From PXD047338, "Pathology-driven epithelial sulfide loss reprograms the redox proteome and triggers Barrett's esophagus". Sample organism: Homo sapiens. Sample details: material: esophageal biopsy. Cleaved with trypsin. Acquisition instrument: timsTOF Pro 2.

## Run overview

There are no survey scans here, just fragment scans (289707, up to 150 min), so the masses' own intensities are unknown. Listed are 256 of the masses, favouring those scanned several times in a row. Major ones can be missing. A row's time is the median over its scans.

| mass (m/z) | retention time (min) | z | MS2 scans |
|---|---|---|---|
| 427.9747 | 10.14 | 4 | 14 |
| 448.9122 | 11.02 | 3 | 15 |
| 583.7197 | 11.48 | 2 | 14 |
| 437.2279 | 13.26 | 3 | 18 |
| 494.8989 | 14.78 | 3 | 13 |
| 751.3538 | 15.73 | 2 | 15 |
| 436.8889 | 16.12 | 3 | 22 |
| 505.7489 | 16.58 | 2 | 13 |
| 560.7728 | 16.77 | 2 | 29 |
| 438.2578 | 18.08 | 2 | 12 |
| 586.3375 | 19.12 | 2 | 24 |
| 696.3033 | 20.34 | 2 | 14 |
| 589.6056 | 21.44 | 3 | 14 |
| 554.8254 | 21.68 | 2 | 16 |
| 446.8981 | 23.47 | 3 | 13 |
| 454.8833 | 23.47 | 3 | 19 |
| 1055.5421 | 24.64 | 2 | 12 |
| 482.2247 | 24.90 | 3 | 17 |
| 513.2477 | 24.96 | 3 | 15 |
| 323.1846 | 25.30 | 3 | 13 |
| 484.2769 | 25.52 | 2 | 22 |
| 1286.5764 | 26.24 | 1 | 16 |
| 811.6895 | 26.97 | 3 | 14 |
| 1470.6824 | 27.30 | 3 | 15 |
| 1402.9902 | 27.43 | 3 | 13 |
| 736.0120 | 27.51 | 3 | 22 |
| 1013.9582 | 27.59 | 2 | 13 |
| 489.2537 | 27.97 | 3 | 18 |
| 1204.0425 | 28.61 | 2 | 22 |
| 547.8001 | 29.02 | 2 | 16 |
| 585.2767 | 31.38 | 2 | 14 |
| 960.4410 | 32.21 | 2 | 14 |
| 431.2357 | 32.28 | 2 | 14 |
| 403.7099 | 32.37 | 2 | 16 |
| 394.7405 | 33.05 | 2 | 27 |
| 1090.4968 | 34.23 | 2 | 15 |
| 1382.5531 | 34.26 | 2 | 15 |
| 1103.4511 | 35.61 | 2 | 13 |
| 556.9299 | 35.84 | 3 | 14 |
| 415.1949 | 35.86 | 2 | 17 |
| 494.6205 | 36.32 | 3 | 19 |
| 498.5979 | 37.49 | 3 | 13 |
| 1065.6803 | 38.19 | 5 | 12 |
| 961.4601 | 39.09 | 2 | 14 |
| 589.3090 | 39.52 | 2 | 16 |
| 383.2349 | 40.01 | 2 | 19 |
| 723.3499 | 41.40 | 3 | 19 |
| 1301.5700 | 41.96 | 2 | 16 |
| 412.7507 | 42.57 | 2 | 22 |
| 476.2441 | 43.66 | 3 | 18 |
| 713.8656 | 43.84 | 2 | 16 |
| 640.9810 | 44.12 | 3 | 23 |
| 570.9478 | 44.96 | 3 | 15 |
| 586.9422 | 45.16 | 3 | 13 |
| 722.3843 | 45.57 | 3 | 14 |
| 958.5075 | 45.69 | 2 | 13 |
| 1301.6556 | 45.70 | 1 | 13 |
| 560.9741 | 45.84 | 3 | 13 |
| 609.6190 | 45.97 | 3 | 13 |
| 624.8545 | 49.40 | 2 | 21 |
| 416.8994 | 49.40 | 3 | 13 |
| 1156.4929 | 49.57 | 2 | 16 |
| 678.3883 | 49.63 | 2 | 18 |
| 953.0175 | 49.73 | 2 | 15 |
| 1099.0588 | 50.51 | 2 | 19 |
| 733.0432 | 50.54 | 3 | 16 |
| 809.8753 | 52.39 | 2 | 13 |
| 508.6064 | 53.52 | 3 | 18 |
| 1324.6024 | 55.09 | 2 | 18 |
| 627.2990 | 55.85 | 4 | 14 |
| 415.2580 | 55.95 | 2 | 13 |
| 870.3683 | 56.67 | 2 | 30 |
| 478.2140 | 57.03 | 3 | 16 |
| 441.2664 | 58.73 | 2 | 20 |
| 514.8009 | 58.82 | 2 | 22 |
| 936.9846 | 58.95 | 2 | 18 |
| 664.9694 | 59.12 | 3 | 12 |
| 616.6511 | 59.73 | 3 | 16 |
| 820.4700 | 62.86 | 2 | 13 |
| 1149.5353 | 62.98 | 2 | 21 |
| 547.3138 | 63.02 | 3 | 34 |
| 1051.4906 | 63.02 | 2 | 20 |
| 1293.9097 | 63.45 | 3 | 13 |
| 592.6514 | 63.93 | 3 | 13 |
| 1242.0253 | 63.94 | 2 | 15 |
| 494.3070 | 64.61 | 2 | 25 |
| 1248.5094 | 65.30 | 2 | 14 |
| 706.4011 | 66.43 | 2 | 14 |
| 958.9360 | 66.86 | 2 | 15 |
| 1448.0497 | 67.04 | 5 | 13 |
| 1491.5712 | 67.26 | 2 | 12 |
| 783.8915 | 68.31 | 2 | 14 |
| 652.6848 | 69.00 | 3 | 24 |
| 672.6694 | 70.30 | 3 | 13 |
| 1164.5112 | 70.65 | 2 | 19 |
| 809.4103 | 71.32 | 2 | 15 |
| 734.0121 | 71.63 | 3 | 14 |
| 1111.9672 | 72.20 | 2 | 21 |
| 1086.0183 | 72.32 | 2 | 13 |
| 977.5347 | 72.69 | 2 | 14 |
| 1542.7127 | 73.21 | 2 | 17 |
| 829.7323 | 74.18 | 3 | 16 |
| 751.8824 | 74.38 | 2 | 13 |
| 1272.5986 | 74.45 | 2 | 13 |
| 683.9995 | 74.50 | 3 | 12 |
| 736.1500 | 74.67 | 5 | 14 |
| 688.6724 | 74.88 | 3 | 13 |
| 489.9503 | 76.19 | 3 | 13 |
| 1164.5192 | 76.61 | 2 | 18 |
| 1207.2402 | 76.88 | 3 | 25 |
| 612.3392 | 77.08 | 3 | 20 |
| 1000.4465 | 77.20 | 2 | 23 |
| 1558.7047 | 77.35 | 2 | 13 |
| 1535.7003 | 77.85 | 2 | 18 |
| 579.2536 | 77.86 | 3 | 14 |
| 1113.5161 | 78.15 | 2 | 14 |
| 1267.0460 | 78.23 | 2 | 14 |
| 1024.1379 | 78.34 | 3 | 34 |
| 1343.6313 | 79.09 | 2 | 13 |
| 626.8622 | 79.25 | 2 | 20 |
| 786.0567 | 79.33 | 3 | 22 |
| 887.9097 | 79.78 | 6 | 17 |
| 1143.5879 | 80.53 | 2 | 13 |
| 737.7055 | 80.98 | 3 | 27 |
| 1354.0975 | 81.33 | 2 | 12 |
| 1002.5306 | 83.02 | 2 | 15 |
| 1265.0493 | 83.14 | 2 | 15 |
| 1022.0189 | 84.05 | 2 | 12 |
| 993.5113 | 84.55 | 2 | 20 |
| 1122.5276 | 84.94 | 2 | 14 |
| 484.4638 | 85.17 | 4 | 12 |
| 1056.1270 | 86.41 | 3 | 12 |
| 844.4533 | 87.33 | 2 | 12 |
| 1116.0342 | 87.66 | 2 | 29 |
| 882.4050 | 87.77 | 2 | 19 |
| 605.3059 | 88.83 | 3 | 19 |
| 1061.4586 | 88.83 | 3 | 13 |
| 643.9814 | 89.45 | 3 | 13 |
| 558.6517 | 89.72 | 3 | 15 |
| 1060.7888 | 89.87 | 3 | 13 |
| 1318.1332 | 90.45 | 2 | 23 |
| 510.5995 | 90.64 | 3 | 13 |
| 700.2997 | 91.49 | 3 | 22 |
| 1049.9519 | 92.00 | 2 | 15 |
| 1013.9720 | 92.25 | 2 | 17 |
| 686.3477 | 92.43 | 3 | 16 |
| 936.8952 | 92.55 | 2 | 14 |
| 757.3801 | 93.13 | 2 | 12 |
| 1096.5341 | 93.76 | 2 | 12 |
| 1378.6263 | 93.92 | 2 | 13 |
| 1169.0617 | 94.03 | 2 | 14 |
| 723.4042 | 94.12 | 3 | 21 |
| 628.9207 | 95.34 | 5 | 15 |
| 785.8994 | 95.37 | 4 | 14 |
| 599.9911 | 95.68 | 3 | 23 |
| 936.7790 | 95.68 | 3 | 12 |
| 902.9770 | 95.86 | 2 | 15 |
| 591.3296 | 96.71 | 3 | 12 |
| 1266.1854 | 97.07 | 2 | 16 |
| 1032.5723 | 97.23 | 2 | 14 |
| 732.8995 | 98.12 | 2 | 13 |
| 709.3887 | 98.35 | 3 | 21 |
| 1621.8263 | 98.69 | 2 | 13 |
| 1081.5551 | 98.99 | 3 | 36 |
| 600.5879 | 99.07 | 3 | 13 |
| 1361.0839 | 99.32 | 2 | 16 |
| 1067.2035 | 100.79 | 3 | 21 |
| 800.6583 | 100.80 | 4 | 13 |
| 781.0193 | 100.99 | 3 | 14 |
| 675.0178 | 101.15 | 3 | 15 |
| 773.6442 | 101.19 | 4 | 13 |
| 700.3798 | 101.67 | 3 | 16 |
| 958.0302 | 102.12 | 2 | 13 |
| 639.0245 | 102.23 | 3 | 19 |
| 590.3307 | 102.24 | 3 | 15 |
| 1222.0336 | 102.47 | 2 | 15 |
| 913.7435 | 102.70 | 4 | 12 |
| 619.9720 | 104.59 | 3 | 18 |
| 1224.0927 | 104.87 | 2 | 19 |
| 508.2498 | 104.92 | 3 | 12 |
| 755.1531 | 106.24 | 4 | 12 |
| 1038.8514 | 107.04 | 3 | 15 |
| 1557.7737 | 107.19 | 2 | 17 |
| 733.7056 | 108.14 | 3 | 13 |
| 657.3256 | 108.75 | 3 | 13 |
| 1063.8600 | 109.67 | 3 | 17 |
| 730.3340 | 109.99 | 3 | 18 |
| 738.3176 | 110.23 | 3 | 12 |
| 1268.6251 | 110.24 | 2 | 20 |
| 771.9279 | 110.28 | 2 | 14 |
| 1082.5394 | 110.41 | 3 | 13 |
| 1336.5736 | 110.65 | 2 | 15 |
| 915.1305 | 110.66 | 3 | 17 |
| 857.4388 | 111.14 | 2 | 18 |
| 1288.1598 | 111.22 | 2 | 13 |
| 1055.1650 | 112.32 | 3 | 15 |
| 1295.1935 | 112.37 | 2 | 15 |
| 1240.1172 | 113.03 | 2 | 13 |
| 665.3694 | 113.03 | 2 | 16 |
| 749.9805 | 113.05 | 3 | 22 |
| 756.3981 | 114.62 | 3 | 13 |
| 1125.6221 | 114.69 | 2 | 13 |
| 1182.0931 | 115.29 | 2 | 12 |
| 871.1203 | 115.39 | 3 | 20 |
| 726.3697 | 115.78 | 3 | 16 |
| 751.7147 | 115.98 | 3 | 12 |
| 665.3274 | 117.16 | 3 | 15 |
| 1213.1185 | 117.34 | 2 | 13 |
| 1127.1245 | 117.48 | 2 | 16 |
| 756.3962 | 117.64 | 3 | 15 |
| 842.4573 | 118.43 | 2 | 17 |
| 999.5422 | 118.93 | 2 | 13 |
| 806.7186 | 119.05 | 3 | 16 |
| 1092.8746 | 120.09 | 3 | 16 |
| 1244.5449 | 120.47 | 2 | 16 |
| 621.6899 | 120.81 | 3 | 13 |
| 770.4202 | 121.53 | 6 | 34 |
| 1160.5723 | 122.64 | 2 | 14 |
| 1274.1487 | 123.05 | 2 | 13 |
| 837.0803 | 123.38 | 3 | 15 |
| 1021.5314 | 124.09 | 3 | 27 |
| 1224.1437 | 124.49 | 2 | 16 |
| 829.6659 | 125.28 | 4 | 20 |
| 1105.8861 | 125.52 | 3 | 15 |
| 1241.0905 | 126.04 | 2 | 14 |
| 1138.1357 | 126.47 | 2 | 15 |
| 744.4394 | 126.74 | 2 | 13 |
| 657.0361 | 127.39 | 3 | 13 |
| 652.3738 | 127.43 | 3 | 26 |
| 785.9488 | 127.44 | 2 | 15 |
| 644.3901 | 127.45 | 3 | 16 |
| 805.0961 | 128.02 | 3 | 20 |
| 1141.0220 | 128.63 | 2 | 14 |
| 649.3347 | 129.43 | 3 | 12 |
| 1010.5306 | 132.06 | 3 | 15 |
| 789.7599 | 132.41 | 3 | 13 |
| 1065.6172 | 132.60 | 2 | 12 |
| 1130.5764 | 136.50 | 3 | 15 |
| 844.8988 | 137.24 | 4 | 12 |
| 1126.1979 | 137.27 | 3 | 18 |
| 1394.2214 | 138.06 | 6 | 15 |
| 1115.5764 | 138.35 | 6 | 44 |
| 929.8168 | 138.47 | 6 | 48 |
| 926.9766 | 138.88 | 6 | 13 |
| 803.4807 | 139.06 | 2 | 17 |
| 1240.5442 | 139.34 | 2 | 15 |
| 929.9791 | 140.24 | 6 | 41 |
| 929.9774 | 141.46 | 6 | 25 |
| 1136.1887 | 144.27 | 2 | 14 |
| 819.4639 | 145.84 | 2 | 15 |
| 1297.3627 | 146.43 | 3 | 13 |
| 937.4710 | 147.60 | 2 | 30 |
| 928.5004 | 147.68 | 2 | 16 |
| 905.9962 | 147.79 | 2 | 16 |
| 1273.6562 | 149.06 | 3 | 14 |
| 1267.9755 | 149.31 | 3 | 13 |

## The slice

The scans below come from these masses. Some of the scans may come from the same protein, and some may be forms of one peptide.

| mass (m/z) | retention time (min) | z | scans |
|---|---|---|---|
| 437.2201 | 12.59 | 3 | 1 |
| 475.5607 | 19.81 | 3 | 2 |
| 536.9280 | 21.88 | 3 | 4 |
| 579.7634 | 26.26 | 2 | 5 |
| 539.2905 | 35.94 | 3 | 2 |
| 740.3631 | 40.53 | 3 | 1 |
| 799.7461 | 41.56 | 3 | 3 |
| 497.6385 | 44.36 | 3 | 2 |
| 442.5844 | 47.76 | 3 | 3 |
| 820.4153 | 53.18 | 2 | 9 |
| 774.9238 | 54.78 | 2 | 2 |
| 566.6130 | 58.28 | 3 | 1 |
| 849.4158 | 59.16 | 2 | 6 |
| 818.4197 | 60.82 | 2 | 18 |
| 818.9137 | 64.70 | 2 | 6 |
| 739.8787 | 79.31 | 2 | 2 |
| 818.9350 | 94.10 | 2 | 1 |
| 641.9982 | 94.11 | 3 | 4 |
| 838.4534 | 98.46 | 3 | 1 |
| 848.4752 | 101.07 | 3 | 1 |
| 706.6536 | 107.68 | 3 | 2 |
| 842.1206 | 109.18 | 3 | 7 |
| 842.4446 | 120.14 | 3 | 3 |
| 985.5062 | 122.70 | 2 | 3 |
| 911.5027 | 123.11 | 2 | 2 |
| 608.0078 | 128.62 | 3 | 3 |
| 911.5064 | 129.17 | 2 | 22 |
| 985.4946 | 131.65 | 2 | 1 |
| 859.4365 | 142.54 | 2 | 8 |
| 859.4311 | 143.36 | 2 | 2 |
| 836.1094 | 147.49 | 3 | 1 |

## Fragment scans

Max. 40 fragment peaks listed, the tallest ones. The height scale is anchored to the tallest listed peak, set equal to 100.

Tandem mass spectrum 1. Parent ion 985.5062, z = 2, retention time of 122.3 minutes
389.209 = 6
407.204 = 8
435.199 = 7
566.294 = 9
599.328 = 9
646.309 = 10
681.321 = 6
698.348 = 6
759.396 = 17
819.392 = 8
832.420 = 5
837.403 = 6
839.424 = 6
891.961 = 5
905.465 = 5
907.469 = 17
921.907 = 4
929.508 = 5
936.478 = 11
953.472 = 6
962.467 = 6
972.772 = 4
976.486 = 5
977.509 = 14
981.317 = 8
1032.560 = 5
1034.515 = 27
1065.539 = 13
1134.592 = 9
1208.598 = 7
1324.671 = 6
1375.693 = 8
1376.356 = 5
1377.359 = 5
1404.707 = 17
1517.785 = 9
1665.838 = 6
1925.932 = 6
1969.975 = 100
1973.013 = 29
Best match: FASFIDK[Formyl]VQFLEQQNK
P(correct): 0.90
From: Keratin, type II cytoskeletal 4 (KRT4, P19013) (or a close relative), a common contaminant
Peak assignments:
- 389.21: y3
- 435.20: b4-H2O
- 566.29: b5
- 646.31: y5
- 681.32: b6
- 759.40: y6
- 819.39: b7-H2O
- 837.40: b7
- 936.48: b8
- 976.49: precursor-H2O++
- 1034.52: y8
- 1324.67: b11
- 1404.71: y11
- 1517.79: y12
- 1969.98: precursor

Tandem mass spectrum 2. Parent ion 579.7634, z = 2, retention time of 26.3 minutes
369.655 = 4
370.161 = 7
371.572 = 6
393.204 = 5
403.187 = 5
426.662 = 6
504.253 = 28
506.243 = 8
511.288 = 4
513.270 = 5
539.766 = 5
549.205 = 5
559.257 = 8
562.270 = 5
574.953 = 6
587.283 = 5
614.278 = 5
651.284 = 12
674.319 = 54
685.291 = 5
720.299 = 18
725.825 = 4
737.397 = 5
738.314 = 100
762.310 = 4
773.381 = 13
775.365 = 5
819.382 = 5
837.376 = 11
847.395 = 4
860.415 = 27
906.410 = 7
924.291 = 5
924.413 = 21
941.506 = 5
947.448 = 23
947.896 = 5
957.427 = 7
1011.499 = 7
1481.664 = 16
Best match: FSSVSM[Oxidation]SGGAGR
P(correct): 0.90
From: Keratin, type II cytoskeletal 4 (KRT4, P19013) (or a close relative), a common contaminant
Peak assignments:
- 369.66: y8++
- 504.25: y6
- 587.28: y7-CH4SO
- 651.28: y7
- 674.32: y8-CH4SO
- 720.30: y8-H2O
- 738.31: y8
- 773.38: y9-CH4SO
- 819.38: y9-H2O
- 837.38: y9
- 860.42: y10-CH4SO
- 906.41: y10-H2O
- 924.41: y10
- 947.45: y11-CH4SO

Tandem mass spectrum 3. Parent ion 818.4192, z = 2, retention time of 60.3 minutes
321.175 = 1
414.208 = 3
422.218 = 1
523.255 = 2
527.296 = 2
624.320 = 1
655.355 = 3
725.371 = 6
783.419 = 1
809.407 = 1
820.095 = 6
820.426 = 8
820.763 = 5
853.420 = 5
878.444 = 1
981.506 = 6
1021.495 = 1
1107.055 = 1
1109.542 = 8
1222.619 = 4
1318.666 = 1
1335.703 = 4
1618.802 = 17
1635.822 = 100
Best match: WNLLQQQTTTTSSK
P(correct): 0.99
From: Keratin, type II cytoskeletal 4 (KRT4, P19013) (or a close relative), a common contaminant
Peak assignments:
- 321.18: y3
- 414.21: b3
- 422.22: y4
- 527.30: b4
- 624.32: y6
- 655.36: b5
- 725.37: y7
- 783.42: b6
- 809.41: precursor-H2O++
- 853.42: y8
- 1109.54: y10
- 1222.62: y11
- 1318.67: y12-NH3
- 1335.70: y12
- 1635.82: precursor

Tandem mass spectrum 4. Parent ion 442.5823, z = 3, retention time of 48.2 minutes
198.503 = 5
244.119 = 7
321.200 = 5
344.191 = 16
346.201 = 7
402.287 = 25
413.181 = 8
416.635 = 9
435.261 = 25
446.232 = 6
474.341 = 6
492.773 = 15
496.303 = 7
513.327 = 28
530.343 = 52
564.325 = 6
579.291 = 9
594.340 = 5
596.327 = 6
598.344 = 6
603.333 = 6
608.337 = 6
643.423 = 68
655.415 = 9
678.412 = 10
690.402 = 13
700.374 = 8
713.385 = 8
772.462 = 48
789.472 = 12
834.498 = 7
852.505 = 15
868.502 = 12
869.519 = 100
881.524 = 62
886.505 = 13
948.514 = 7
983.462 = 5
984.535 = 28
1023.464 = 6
Best match: VELDPEIQKVR
P(correct): 0.50
Alternative assignments: VEIDPEIQKVR (0.50)
From: Keratin, type II cytoskeletal 4 (KRT4, P19013) (or a close relative), a common contaminant
Peak assignments (best match):
- 402.29: y3
- 435.26: y7++
- 492.77: y8++
- 530.34: y4
- 643.42: y5
- 772.46: y6
- 852.51: y7-NH3
- 869.52: y7
- 984.54: y8

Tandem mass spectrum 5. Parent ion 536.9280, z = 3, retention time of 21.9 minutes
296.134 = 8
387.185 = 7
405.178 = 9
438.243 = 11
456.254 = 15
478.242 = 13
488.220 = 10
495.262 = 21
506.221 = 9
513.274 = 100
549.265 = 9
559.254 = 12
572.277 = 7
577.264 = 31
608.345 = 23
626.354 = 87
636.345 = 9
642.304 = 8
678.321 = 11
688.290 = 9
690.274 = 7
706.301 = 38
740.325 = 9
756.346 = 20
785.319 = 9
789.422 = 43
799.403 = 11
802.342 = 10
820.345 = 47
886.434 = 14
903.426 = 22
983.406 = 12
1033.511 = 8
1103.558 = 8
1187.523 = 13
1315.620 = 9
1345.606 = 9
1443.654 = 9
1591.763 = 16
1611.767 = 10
Best match: M[Oxidation]KETAENYLGHTAK
P(correct): 0.99
From: Stress-70 protein, mitochondrial (HSPA9, P38646)
Peak assignments:
- 296.13: internal GHT
- 405.18: b3
- 438.24: y4-H2O
- 456.25: y4
- 488.22: b4-H2O
- 495.26: y5-H2O
- 506.22: b4
- 513.27: y5
- 549.27: a5
- 559.25: b5-H2O
- 577.26: b5
- 608.35: y6-H2O
- 626.35: y6
- 642.30: b6-CH4SO
- 688.29: b6-H2O
- 706.30: b6
- 756.35: b7-CH4SO
- 789.42: y7
- 802.34: b7-H2O
- 820.35: b7
- 886.43: y8-NH3
- 983.41: b8
- 1103.56: y10
- 1315.62: y12-H2O

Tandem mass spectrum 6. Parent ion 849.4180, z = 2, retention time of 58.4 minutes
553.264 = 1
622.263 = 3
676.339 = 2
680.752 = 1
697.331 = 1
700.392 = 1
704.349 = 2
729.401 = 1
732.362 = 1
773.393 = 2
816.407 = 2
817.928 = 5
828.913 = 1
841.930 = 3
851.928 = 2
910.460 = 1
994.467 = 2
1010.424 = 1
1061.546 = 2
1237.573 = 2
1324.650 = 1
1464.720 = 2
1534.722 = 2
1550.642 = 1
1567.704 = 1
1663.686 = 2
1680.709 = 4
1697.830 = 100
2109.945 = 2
Best match: YAILNEPFKGEM[Oxidation]NR
P(correct): 0.90
From: Chromodomain-helicase-DNA-binding protein 4 (CHD4, Q14839)
Peak assignments:
- 553.26: y9-H2O++
- 622.26: y5
- 704.35: b6
- 732.36: y12++
- 994.47: y8
- 1237.57: y10

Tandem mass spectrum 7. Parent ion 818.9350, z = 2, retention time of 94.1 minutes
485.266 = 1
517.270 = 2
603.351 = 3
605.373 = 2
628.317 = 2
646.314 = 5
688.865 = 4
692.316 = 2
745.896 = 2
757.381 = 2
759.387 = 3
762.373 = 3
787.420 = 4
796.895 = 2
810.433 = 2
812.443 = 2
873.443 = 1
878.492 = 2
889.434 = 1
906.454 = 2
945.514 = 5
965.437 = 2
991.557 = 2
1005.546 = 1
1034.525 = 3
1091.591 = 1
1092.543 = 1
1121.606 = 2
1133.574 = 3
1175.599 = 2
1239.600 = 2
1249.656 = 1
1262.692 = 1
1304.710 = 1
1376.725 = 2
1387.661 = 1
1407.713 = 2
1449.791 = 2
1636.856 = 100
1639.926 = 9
Relative to scan 1, the neutral mass is about 333.14 Da lighter. Shared peaks include that scan's y5, y6 and y8.
Best match: FIDKVQFLEQQNK
P(correct): 0.99
From: Keratin, type II cytoskeletal 4 (KRT4, P19013) (or a close relative), a common contaminant
Peak assignments:
- 517.27: y4
- 603.35: b5
- 628.32: y5-H2O
- 646.31: y5
- 688.87: b11++
- 745.90: b12++
- 759.39: y6
- 810.43: precursor-NH3++
- 878.49: b7
- 889.43: y7-NH3
- 906.45: y7
- 991.56: b8
- 1034.53: y8
- 1133.57: y9
- 1376.73: b11
- 1636.86: precursor

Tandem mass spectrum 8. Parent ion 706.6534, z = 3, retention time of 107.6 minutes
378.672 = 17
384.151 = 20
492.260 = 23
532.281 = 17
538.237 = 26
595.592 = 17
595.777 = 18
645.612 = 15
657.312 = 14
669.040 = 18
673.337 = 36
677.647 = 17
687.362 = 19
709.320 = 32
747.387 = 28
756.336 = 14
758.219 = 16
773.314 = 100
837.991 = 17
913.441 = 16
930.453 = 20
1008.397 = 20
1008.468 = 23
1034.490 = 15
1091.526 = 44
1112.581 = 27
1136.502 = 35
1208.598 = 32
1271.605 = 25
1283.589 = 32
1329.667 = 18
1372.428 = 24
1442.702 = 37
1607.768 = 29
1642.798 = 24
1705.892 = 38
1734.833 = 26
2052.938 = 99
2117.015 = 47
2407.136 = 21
Best match: none found

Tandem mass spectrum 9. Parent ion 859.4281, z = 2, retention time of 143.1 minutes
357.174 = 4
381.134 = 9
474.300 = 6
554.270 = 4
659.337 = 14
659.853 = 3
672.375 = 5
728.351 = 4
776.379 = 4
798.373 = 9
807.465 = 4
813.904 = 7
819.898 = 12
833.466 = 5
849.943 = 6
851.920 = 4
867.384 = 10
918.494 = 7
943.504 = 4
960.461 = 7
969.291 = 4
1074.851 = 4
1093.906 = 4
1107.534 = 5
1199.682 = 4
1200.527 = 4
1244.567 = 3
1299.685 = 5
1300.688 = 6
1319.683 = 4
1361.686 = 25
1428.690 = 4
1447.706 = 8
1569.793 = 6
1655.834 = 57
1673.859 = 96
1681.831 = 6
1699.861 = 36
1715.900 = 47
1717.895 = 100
Best match: unknown

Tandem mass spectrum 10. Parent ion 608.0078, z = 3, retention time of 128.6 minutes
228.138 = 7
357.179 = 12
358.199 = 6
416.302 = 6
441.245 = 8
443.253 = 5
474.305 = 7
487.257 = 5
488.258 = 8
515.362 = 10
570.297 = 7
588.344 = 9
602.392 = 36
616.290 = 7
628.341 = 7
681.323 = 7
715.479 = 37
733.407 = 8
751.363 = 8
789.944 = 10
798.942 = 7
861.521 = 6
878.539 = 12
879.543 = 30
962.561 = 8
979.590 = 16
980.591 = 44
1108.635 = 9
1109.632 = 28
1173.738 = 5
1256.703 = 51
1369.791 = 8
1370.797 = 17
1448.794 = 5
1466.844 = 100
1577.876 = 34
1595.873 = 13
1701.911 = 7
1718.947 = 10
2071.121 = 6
Best match: NLEPLFETYLSVLRK
P(correct): 0.99
From: Keratin, type II cytoskeletal 4 (KRT4, P19013) (or a close relative), a common contaminant
Peak assignments:
- 228.14: b2
- 357.18: b3
- 416.30: y3
- 487.26: internal EPLF
- 515.36: y4
- 602.39: y5
- 715.48: y6
- 751.36: internal PLFETY
- 861.52: y7-NH3
- 878.54: y7
- 962.56: y8-NH3
- 979.59: y8
- 1108.64: y9
- 1448.79: y12-NH3
- 1577.88: y13-NH3

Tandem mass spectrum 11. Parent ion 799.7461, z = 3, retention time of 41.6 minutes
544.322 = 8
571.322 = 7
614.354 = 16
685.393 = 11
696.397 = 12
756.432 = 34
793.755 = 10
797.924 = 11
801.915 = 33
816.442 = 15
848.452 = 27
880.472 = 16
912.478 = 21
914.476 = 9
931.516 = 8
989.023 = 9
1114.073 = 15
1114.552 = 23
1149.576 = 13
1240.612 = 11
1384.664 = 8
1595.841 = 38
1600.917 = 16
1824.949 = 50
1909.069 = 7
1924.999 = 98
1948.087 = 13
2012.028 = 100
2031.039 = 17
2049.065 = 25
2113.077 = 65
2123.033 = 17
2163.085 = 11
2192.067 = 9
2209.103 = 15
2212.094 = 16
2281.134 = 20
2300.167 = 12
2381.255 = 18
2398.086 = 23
Best match: VANTSTQTM[Oxidation]GPRPAAAAAAATPAVR
P(correct): 0.90
From: Polyadenylate-binding protein 1 (PABPC1, P11940)
Peak assignments:
- 614.35: y6
- 685.39: y7
- 756.43: y8
- 793.76: precursor-H2O+++
- 797.92: y17++
- 848.45: y18++
- 912.48: y19++
- 1114.07: y23++
- 1149.58: y24++
- 1925.00: y20
- 2012.03: y21
- 2049.07: y22-CH4SO
- 2113.08: y22
- 2209.10: y23-H2O
- 2281.13: y24-NH3

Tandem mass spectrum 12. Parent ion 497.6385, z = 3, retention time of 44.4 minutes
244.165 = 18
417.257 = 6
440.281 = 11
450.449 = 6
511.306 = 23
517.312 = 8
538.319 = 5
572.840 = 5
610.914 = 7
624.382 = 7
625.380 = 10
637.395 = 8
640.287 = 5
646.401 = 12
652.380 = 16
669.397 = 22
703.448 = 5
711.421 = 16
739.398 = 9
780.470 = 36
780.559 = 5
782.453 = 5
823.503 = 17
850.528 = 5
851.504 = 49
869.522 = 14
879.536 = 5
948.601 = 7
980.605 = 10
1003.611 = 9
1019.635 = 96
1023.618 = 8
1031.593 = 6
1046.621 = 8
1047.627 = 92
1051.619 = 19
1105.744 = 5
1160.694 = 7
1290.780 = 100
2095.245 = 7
Best match: SIGERPVLKAPVPK
P(correct): 0.90
From: Protein FAM3B (FAM3B, P58499)
Peak assignments:
- 244.17: y2
- 440.28: y4
- 517.31: b10-H2O++
- 624.38: b12++
- 637.40: y12-NH3++
- 739.40: b7
- 948.60: y9
- 980.61: b9
- 1023.62: a10
- 1051.62: b10
- 1290.78: y12

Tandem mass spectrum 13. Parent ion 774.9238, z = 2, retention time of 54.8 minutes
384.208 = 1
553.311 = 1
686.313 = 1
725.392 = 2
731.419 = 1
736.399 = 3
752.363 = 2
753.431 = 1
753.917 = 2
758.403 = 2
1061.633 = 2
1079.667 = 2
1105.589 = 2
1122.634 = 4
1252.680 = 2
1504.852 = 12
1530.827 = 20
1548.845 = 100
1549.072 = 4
Best match: no reliable match

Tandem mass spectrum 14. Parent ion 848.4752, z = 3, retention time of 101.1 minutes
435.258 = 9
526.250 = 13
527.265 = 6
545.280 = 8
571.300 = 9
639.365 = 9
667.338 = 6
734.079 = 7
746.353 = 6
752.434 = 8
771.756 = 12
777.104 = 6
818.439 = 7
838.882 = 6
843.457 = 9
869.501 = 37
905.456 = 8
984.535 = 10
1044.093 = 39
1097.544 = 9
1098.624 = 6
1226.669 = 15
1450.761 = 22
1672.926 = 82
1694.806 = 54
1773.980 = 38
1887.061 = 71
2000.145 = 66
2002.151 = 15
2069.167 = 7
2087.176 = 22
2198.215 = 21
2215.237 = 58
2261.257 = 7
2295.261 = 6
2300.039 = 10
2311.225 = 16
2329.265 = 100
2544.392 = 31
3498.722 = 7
Best match: TINQSLLTPLHVEIDPEIQKVR
P(correct): 0.90
From: Keratin, type II cytoskeletal 4 (KRT4, P19013) (or a close relative), a common contaminant
Peak assignments:
- 435.26: y7++
- 752.43: b7-H2O
- 984.54: y8
- 1044.09: y18++
- 1226.67: y10
- 1672.93: y14
- 1773.98: y15
- 1887.06: y16
- 2000.15: y17
- 2069.17: y18-H2O
- 2087.18: y18
- 2198.22: y19-NH3
- 2215.24: y19
- 2329.27: y20

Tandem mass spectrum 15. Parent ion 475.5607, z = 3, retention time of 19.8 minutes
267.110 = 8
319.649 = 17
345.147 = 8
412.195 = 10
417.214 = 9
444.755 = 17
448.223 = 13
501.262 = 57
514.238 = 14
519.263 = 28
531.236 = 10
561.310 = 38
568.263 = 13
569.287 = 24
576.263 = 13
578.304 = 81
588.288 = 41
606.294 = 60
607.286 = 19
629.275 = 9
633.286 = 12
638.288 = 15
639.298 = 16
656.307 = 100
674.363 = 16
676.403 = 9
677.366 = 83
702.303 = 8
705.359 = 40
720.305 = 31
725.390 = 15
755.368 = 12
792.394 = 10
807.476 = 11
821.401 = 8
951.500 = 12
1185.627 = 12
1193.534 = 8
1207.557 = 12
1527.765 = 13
Best match: RGAFSSVSM[Oxidation]S[Dehydrated]GGAGR
P(correct): 0.35
From: Keratin, type II cytoskeletal 4 (KRT4, P19013) (or a close relative), a common contaminant, if the peptide is right
Peak assignments:
- 417.21: y5
- 501.26: b5-H2O
- 519.26: b5
- 578.30: a6
- 588.29: b6-H2O
- 606.29: b6
- 633.29: y7
- 656.31: y8-CH4SO
- 677.37: a7
- 702.30: y8-H2O
- 705.36: b7
- 720.31: y8
- 755.37: y9-CH4SO
- 792.39: b8
- 1193.53: b13

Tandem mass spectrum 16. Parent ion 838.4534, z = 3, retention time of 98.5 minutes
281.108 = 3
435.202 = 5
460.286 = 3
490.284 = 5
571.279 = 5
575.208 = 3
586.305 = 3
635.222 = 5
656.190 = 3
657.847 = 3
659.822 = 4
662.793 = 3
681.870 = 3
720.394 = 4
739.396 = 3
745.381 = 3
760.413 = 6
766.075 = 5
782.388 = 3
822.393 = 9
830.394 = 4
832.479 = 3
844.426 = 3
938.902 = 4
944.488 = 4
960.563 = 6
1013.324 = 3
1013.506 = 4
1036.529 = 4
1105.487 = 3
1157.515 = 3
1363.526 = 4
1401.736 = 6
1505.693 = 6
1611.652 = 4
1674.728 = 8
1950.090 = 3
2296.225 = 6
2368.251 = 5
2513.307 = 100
Best match: FASFIDKVQFLEQQN[Deamidated]KVLETK
P(correct): 0.50
Alternative assignments: FASFIDKVQFLEQQNKVLETK selected as M+1 (0.05)
From: Keratin, type II cytoskeletal 4 (KRT4, P19013) (or a close relative), a common contaminant, if the peptide is right
Peak assignments (best match):
- 435.20: b4-H2O
- 490.28: y4
- 739.40: y12++
- 832.48: y7
- 1036.53: b9

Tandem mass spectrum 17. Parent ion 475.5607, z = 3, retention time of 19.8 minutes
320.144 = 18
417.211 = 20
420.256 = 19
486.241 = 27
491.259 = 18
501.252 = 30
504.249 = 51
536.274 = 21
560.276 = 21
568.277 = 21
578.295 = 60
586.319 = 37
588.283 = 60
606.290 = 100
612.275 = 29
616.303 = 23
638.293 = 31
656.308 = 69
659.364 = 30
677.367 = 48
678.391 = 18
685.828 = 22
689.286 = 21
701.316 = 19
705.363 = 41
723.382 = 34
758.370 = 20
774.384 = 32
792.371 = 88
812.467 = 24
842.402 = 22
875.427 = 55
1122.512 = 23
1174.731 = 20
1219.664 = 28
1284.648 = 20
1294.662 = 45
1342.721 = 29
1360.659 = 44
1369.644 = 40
Best match: RGAFSSVS[Dehydrated]M[Oxidation]SGGAGR
P(correct): 0.40
From: Keratin, type II cytoskeletal 4 (KRT4, P19013) (or a close relative), a common contaminant, if the peptide is right
Peak assignments:
- 486.24: y6-H2O
- 501.25: b5-H2O
- 504.25: y6
- 588.28: b6-H2O
- 606.29: b6
- 656.31: y8-CH4SO
- 677.37: a7
- 705.36: b7
- 774.38: b8
- 842.40: y10-CH4SO

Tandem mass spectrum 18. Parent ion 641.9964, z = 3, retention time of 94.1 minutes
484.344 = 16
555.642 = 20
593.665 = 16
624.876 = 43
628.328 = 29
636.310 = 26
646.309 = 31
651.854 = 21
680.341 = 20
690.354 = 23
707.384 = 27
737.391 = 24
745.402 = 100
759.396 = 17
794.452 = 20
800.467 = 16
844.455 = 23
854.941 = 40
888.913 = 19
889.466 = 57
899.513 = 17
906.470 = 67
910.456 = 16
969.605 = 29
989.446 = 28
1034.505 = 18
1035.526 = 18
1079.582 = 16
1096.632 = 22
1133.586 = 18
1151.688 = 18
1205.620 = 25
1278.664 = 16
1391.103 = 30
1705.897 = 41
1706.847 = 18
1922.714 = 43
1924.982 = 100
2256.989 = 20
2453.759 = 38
Best match: FAS[Dehydrated]FIDKVQFLEQQNK
P(correct): 0.35
From: Keratin, type II cytoskeletal 4 (KRT4, P19013) (or a close relative), a common contaminant, if the peptide is right
Peak assignments:
- 646.31: y5
- 680.34: y11-NH3++
- 745.40: y12++
- 759.40: y6
- 844.46: y14-H2O++
- 889.47: b15++
- 906.47: y7
- 1133.59: y9
- 1278.66: b11
- 1705.90: y14

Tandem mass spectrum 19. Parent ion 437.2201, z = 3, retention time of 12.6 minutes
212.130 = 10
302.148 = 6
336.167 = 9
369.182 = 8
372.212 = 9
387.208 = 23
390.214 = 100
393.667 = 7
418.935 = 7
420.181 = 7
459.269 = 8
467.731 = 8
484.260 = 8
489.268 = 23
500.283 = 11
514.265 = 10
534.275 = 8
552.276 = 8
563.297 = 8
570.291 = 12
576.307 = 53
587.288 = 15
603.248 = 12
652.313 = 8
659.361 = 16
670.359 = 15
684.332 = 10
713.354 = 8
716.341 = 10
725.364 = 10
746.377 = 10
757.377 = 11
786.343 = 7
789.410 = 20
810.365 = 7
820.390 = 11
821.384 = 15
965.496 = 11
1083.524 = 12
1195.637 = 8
Best match: GNKSISM[Oxidation]SVAGSR
P(correct): 0.90
From: Keratin, type II cytoskeletal 4 (KRT4, P19013) (or a close relative), a common contaminant
Peak assignments:
- 302.15: y3-NH3
- 369.18: b4-H2O
- 390.21: y4
- 500.28: b5
- 570.29: b6-NH3
- 576.31: y6
- 716.34: b7-H2O
- 746.38: y8-CH4SO
- 810.37: y8
- 821.38: b8

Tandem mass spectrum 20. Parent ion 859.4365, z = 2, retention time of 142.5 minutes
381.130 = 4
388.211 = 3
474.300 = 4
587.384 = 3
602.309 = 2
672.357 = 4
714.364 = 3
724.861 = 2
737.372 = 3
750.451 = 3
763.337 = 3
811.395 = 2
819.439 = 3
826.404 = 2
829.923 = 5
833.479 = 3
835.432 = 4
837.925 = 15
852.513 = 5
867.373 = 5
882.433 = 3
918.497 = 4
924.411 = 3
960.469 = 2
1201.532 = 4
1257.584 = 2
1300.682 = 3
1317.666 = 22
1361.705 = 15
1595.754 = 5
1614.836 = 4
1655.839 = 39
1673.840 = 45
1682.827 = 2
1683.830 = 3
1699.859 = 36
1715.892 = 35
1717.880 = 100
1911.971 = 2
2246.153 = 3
Best match: NLEPLFETYLSVLR, carrying an aluminium ion in place of three protons (+23.958 Da) at an undetermined site
P(correct): 0.40
From: Keratin, type II cytoskeletal 4 (KRT4, P19013) (or a close relative), a common contaminant, if the peptide is right
Peak assignments:
- 381.13: b3
- 474.30: y4
- 587.38: y5
- 737.37: y12-NH3++
- 750.45: y6
- 833.48: y7-H2O
- 867.37: b7

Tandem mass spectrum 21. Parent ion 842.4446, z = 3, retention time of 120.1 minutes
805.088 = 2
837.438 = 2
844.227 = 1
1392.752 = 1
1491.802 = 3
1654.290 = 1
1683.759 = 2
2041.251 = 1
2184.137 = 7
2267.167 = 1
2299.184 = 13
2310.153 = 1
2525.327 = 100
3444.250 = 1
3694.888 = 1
Best match: LLN[Deamidated]NKFASFIDKVQFLEQQNK
P(correct): 0.30
Alternative assignments: LLNN[Deamidated]KFASFIDKVQFLEQQNK (0.20)
From: Keratin, type II cytoskeletal 4 (KRT4, P19013) (or a close relative), a common contaminant, if the peptide is right
Peak assignments (best match):
- 1392.75: b12
- 1491.80: b13
- 2184.14: y18
- 2299.18: y19
- 2525.33: precursor

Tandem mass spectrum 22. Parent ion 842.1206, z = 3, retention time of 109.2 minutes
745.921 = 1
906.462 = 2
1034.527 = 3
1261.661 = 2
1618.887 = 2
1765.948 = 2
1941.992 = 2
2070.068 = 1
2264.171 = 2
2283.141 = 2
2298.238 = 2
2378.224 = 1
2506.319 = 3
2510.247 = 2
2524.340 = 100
Compared with scan 7, the neutral mass is about 887.48 Da heavier. Recurring here: scan 7's y7 and y8. Shifted by that mass: that scan's b7 to 1765.95 (b15 here), b11 to 2264.17 (b19 here).
Best match: LLNNKFASFIDKVQFLEQQNK
P(correct): 0.90
From: Keratin, type II cytoskeletal 4 (KRT4, P19013) (or a close relative), a common contaminant
Peak assignments:
- 745.92: b13++
- 906.46: y7
- 1034.53: y8
- 1261.66: y10
- 1618.89: b14
- 1765.95: b15
- 1941.99: y16
- 2070.07: y17
- 2264.17: b19
- 2378.22: b20
- 2524.34: precursor

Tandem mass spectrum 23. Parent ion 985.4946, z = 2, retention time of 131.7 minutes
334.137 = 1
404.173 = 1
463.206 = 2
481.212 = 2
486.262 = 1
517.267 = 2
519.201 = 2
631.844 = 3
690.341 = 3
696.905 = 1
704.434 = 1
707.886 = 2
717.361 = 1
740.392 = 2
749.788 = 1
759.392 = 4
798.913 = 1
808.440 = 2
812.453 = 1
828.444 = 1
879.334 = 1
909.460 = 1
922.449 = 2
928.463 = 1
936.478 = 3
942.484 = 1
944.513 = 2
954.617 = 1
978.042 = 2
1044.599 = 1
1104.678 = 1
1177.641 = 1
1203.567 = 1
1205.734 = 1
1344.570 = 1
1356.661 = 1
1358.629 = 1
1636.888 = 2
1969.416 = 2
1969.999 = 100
Best match: [Formyl]-FASFIDKVQFLEQQNK
P(correct): 0.30
Alternative assignments: FAS[Formyl]FIDKVQFLEQQNK (0.05)
From: Keratin, type II cytoskeletal 4 (KRT4, P19013) (or a close relative), a common contaminant, if the peptide is right
Peak assignments (best match):
- 334.14: b3
- 463.21: b4-H2O
- 481.21: b4
- 517.27: y4
- 759.39: y6
- 936.48: b8
- 1636.89: y13
- 1970.00: precursor

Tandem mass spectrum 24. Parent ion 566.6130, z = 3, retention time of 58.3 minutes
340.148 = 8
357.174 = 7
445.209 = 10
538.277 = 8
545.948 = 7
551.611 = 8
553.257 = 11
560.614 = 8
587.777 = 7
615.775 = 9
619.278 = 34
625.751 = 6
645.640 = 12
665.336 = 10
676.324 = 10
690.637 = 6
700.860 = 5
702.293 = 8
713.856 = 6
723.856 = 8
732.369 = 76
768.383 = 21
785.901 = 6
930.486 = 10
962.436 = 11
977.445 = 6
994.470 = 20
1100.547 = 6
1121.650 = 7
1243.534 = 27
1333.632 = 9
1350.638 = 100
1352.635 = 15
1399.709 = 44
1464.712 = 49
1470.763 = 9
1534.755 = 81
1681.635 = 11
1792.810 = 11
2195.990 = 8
Best match: YAILNEPFKGEM[Oxidation]NR
P(correct): 0.90
From: Chromodomain-helicase-DNA-binding protein 4 (CHD4, Q14839)
Peak assignments:
- 357.17: internal LNE
- 553.26: y9-H2O++
- 619.28: y10++
- 723.86: y12-NH3++
- 732.37: y12++
- 977.45: y8-NH3
- 994.47: y8
- 1350.64: y11
- 1470.76: y13-CH4SO
- 1534.76: y13

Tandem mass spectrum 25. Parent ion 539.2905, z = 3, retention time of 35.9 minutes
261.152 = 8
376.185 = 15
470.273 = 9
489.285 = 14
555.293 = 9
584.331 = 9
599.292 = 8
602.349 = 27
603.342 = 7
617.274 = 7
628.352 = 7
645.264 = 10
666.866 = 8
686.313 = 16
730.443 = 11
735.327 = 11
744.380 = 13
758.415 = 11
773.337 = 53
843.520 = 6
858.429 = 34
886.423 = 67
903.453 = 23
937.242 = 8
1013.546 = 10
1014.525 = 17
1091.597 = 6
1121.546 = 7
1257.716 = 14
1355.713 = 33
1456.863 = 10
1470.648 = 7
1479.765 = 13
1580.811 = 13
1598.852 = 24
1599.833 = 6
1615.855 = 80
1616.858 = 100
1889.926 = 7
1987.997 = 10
Best match: TEEREQIKLLN[Deamidated]NK
P(correct): 0.80
From: Keratin, type II cytoskeletal 4 (KRT4, P19013) (or a close relative), a common contaminant, if the peptide is right
Peak assignments:
- 261.15: y2
- 376.19: y3
- 555.29: b9-H2O++
- 602.35: y5
- 730.44: y6
- 773.34: b6
- 843.52: y7
- 858.43: a7
- 886.42: b7
- 1014.53: b8
- 1355.71: b11
- 1615.86: precursor
- 1616.86: precursor isotope

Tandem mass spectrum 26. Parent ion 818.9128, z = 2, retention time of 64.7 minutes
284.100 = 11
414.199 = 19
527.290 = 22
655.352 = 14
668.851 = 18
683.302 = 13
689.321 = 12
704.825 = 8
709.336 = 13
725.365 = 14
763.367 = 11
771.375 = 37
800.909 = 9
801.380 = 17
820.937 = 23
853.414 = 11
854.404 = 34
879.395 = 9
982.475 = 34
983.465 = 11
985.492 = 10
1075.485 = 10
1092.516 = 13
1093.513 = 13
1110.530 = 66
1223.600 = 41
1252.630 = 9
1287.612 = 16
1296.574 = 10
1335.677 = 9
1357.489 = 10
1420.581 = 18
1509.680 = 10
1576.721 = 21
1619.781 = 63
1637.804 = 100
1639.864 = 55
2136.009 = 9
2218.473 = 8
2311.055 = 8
Against scan 3, this peptide measures about 0.99 Da heavier. Shared peaks include that scan's b4, b5 and y7. Shifted by that mass: scan 3's y8 to 854.40, y10 to 1110.53, y11 to 1223.60.
Best match: WNLLQQQ[Deamidated]TTTTSSK
P(correct): 0.75
Alternative assignments: WNLLQQ[Deamidated]QTTTTSSK (0.10)
From: Keratin, type II cytoskeletal 4 (KRT4, P19013) (or a close relative), a common contaminant
Peak assignments (best match):
- 284.10: b2-NH3
- 527.29: b4
- 655.35: b5
- 668.85: y12++
- 725.37: y7
- 854.40: y8
- 982.48: y9
- 1092.52: y10-H2O
- 1093.51: y10-NH3
- 1110.53: y10
- 1223.60: y11

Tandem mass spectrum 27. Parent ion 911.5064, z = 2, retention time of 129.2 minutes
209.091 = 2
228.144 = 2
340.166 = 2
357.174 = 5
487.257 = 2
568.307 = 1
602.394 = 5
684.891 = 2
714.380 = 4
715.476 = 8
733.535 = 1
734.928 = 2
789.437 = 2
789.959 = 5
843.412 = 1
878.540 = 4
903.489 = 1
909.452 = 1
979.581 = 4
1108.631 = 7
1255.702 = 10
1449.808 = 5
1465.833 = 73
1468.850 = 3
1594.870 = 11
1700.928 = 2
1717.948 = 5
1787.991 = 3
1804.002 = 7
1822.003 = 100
Same neutral mass as scan 10, in a different charge state. The peaks in common include scan 10's b3, y5, y6, y7, y8 and y9.
Best match: NLEPLFETYLSVLRK
P(correct): 0.99
From: Keratin, type II cytoskeletal 4 (KRT4, P19013) (or a close relative), a common contaminant
Peak assignments:
- 357.17: b3
- 602.39: y5
- 684.89: y11++
- 714.38: b6
- 715.48: y6
- 789.44: y13-NH3++
- 843.41: b7
- 878.54: y7
- 979.58: y8
- 1108.63: y9
- 1255.70: y10
- 1465.83: y12
- 1594.87: y13
- 1822.00: precursor

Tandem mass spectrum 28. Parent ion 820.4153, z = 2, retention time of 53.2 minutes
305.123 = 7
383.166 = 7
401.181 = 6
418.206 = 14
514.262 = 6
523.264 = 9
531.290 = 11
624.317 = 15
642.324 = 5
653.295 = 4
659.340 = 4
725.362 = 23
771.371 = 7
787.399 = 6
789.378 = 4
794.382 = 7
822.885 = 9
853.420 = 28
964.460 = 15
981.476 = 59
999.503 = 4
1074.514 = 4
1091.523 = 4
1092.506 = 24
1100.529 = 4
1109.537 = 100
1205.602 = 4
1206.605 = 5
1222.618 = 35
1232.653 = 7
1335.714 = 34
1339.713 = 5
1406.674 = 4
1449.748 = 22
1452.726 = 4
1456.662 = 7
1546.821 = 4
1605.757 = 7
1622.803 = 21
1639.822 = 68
Compared with scan 3, this peptide measures about 3.99 Da heavier. The peaks in common include scan 3's y6, y7, y8, y10, y11 and y12. Moved by the same mass: scan 3's b3 to 418.21, b4 to 531.29, b5 to 659.34, b6 to 787.40.
Best match: W[Trp->Kynurenin]NLLQQQTTTTSSK
P(correct): 0.90
From: Keratin, type II cytoskeletal 4 (KRT4, P19013) (or a close relative), a common contaminant
Peak assignments:
- 305.12: b2
- 401.18: b3-NH3
- 418.21: b3
- 514.26: b4-NH3
- 523.26: y5
- 531.29: b4
- 624.32: y6
- 642.32: b5-NH3
- 659.34: b5
- 725.36: y7
- 787.40: b6
- 853.42: y8
- 964.46: y9-NH3
- 981.48: y9
- 1091.52: y10-H2O
- 1092.51: y10-NH3
- 1100.53: b9-NH3
- 1109.54: y10
- 1205.60: y11-NH3
- 1206.61: y11-NH3 isotope
- 1222.62: y11
- 1335.71: y12
- 1406.67: b12
- 1449.75: y13
- 1639.82: precursor

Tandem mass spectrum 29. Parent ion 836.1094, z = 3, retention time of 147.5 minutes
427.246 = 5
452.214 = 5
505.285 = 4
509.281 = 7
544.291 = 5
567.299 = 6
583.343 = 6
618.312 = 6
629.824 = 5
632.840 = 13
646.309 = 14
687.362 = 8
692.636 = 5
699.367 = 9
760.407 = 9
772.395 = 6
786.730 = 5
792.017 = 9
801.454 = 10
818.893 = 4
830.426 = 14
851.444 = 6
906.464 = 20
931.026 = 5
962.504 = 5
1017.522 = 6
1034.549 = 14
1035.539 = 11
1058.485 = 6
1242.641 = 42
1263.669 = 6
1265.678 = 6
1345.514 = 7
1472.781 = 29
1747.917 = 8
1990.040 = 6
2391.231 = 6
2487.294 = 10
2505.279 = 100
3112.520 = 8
Best match: LLNNKFAS[Dehydrated]FIDKVQFLEQQNK
P(correct): 0.25
Alternative assignments: LLNNKFASFID[Dehydrated]KVQFLEQQNK (0.10)
From: Keratin, type II cytoskeletal 4 (KRT4, P19013) (or a close relative), a common contaminant, if the peptide is right
Peak assignments (best match):
- 509.28: b9++
- 567.30: y9++
- 646.31: y5
- 801.45: b7
- 906.46: y7
- 931.03: b16++
- 962.50: y16++
- 1472.78: y12-NH3
- 1990.04: b17

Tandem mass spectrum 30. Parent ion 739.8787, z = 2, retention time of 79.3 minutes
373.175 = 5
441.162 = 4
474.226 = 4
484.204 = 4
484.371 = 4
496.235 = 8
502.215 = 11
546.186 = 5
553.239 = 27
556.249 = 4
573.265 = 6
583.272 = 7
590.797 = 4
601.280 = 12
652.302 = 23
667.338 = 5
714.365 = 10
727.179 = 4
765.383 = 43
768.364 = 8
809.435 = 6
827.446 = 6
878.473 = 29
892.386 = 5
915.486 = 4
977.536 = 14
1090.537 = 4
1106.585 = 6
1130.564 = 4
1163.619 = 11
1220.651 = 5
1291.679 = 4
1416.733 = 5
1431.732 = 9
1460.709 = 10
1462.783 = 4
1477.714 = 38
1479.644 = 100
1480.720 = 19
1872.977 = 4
Best match: SDIGEVILVGGM[Dioxidation]TR
P(correct): 0.85
From: Stress-70 protein, mitochondrial (HSPA9, P38646)
Peak assignments:
- 373.18: b4
- 484.20: b5-H2O
- 502.22: b5
- 553.24: y5
- 583.27: b6-H2O
- 601.28: b6
- 652.30: y6
- 714.37: b7
- 765.38: y7
- 809.44: b8-H2O
- 827.45: b8
- 878.47: y8
- 977.54: y9
- 1106.59: y10
- 1163.62: y11

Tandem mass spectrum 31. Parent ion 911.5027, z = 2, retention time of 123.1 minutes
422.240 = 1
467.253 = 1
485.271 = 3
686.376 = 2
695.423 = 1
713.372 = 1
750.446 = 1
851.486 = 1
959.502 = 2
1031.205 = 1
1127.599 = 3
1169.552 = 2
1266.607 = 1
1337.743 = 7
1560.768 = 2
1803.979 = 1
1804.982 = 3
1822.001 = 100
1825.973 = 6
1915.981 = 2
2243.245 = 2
Best match: KNLEPLFETYLSVLR
P(correct): 0.90
From: Keratin, type II cytoskeletal 4 (KRT4, P19013) (or a close relative), a common contaminant
Peak assignments:
- 467.25: b4-H2O
- 485.27: b4
- 750.45: y6
- 851.49: y7
- 1127.60: y9
- 1337.74: y11
- 1822.00: precursor

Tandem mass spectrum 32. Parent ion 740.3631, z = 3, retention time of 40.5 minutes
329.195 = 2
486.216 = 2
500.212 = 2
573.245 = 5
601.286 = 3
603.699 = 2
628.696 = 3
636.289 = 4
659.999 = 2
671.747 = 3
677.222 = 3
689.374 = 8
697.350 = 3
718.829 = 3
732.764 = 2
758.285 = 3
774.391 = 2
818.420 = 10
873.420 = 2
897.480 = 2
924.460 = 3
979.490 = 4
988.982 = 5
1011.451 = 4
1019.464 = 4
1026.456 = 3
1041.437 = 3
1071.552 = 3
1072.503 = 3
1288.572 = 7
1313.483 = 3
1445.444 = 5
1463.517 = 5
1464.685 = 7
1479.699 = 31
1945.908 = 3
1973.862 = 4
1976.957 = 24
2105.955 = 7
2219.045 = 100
Best match: IEENSLKEEESIEGEKEVK
P(correct): 0.99
From: Chromodomain-helicase-DNA-binding protein 4 (CHD4, Q14839)
Peak assignments:
- 486.22: b4
- 573.25: b5
- 601.29: b10++
- 636.29: b11-NH3++
- 689.37: y6
- 818.42: y7
- 924.46: y16++
- 988.98: y17++
- 1072.50: b9
- 1288.57: b11
- 1976.96: y17
- 2105.96: y18

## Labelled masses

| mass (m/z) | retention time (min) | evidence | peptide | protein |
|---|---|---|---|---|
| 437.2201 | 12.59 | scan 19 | GNKSISM[Oxidation]SVAGSR | KRT4 (or a close relative), a contaminant |
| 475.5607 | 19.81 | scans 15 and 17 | RGAFSSVS[Dehydrated]M[Oxidation]SGGAGR (only a guess) | KRT4 (or a close relative), a contaminant, if the peptide is right |
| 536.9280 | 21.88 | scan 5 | M[Oxidation]KETAENYLGHTAK | HSPA9 |
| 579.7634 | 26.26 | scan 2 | FSSVSM[Oxidation]SGGAGR | KRT4 (or a close relative), a contaminant |
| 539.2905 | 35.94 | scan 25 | TEEREQIKLLN[Deamidated]NK (uncertain) | KRT4 (or a close relative), a contaminant, if the peptide is right |
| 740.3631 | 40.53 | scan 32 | IEENSLKEEESIEGEKEVK | CHD4 |
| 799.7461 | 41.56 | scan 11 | VANTSTQTM[Oxidation]GPRPAAAAAAATPAVR | PABPC1 |
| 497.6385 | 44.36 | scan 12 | SIGERPVLKAPVPK | FAM3B |
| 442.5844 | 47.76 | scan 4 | VELDPEIQKVR (I or L uncertain) | KRT4 (or a close relative), a contaminant |
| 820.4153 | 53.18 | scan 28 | W[Trp->Kynurenin]NLLQQQTTTTSSK | KRT4 (or a close relative), a contaminant |
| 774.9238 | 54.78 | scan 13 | unassigned | - |
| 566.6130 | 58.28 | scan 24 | YAILNEPFKGEM[Oxidation]NR | CHD4 |
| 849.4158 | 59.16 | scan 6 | YAILNEPFKGEM[Oxidation]NR | CHD4 |
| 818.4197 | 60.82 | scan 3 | WNLLQQQTTTTSSK | KRT4 (or a close relative), a contaminant |
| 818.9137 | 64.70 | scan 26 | WNLLQQQ[Deamidated]TTTTSSK (site uncertain) | KRT4 (or a close relative), a contaminant |
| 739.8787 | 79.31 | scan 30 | SDIGEVILVGGM[Dioxidation]TR | HSPA9 |
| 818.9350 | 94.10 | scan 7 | FIDKVQFLEQQNK | KRT4 (or a close relative), a contaminant |
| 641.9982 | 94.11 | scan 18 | FAS[Dehydrated]FIDKVQFLEQQNK (only a guess) | KRT4 (or a close relative), a contaminant, if the peptide is right |
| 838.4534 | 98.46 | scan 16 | FASFIDKVQFLEQQN[Deamidated]KVLETK (only a guess) | KRT4 (or a close relative), a contaminant, if the peptide is right |
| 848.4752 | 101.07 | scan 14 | TINQSLLTPLHVEIDPEIQKVR | KRT4 (or a close relative), a contaminant |
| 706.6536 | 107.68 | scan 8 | unassigned | - |
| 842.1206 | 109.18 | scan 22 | LLNNKFASFIDKVQFLEQQNK | KRT4 (or a close relative), a contaminant |
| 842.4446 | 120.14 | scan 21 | LLN[Deamidated]NKFASFIDKVQFLEQQNK (only a guess) | KRT4 (or a close relative), a contaminant, if the peptide is right |
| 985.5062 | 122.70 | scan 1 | FASFIDK[Formyl]VQFLEQQNK | KRT4 (or a close relative), a contaminant |
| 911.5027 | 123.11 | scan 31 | KNLEPLFETYLSVLR | KRT4 (or a close relative), a contaminant |
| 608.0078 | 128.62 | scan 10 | NLEPLFETYLSVLRK | KRT4 (or a close relative), a contaminant |
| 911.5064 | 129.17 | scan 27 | NLEPLFETYLSVLRK | KRT4 (or a close relative), a contaminant |
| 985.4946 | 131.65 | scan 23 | [Formyl]-FASFIDKVQFLEQQNK (only a guess) | KRT4 (or a close relative), a contaminant, if the peptide is right |
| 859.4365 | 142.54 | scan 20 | NLEPLFETYLSVLR with an aluminium ion in place of three protons (+23.958 Da); the site is not settled (only a guess) | KRT4 (or a close relative), a contaminant, if the peptide is right |
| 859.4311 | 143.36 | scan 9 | unassigned | - |
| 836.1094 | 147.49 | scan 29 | LLNNKFAS[Dehydrated]FIDKVQFLEQQNK (only a guess) | KRT4 (or a close relative), a contaminant, if the peptide is right |

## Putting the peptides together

- Scans 1, 2, 3, 4, 7, 10, 14, 19, 22, 26, 27, 28 and 31: 10 peptides of Keratin, type II cytoskeletal 4 (KRT4, P19013), a common contaminant. These scans cover residues 30-41, 57-69, 113-134, 143-163 and 169-197 of its 520 residues. 1 of the peptides could also come from a close relative. Scans 15, 16, 17, 18, 20, 21, 23, 25 and 29 may belong here too.
- Scans 5 and 30: 2 peptides of Stress-70 protein, mitochondrial (HSPA9, P38646). These scans cover residues 174-187 and 378-391 of its 679 residues.
- Scans 6, 24 and 32: 2 peptides of Chromodomain-helicase-DNA-binding protein 4 (CHD4, Q14839). These scans cover residues 1566-1584 and 1758-1771 of its 1912 residues.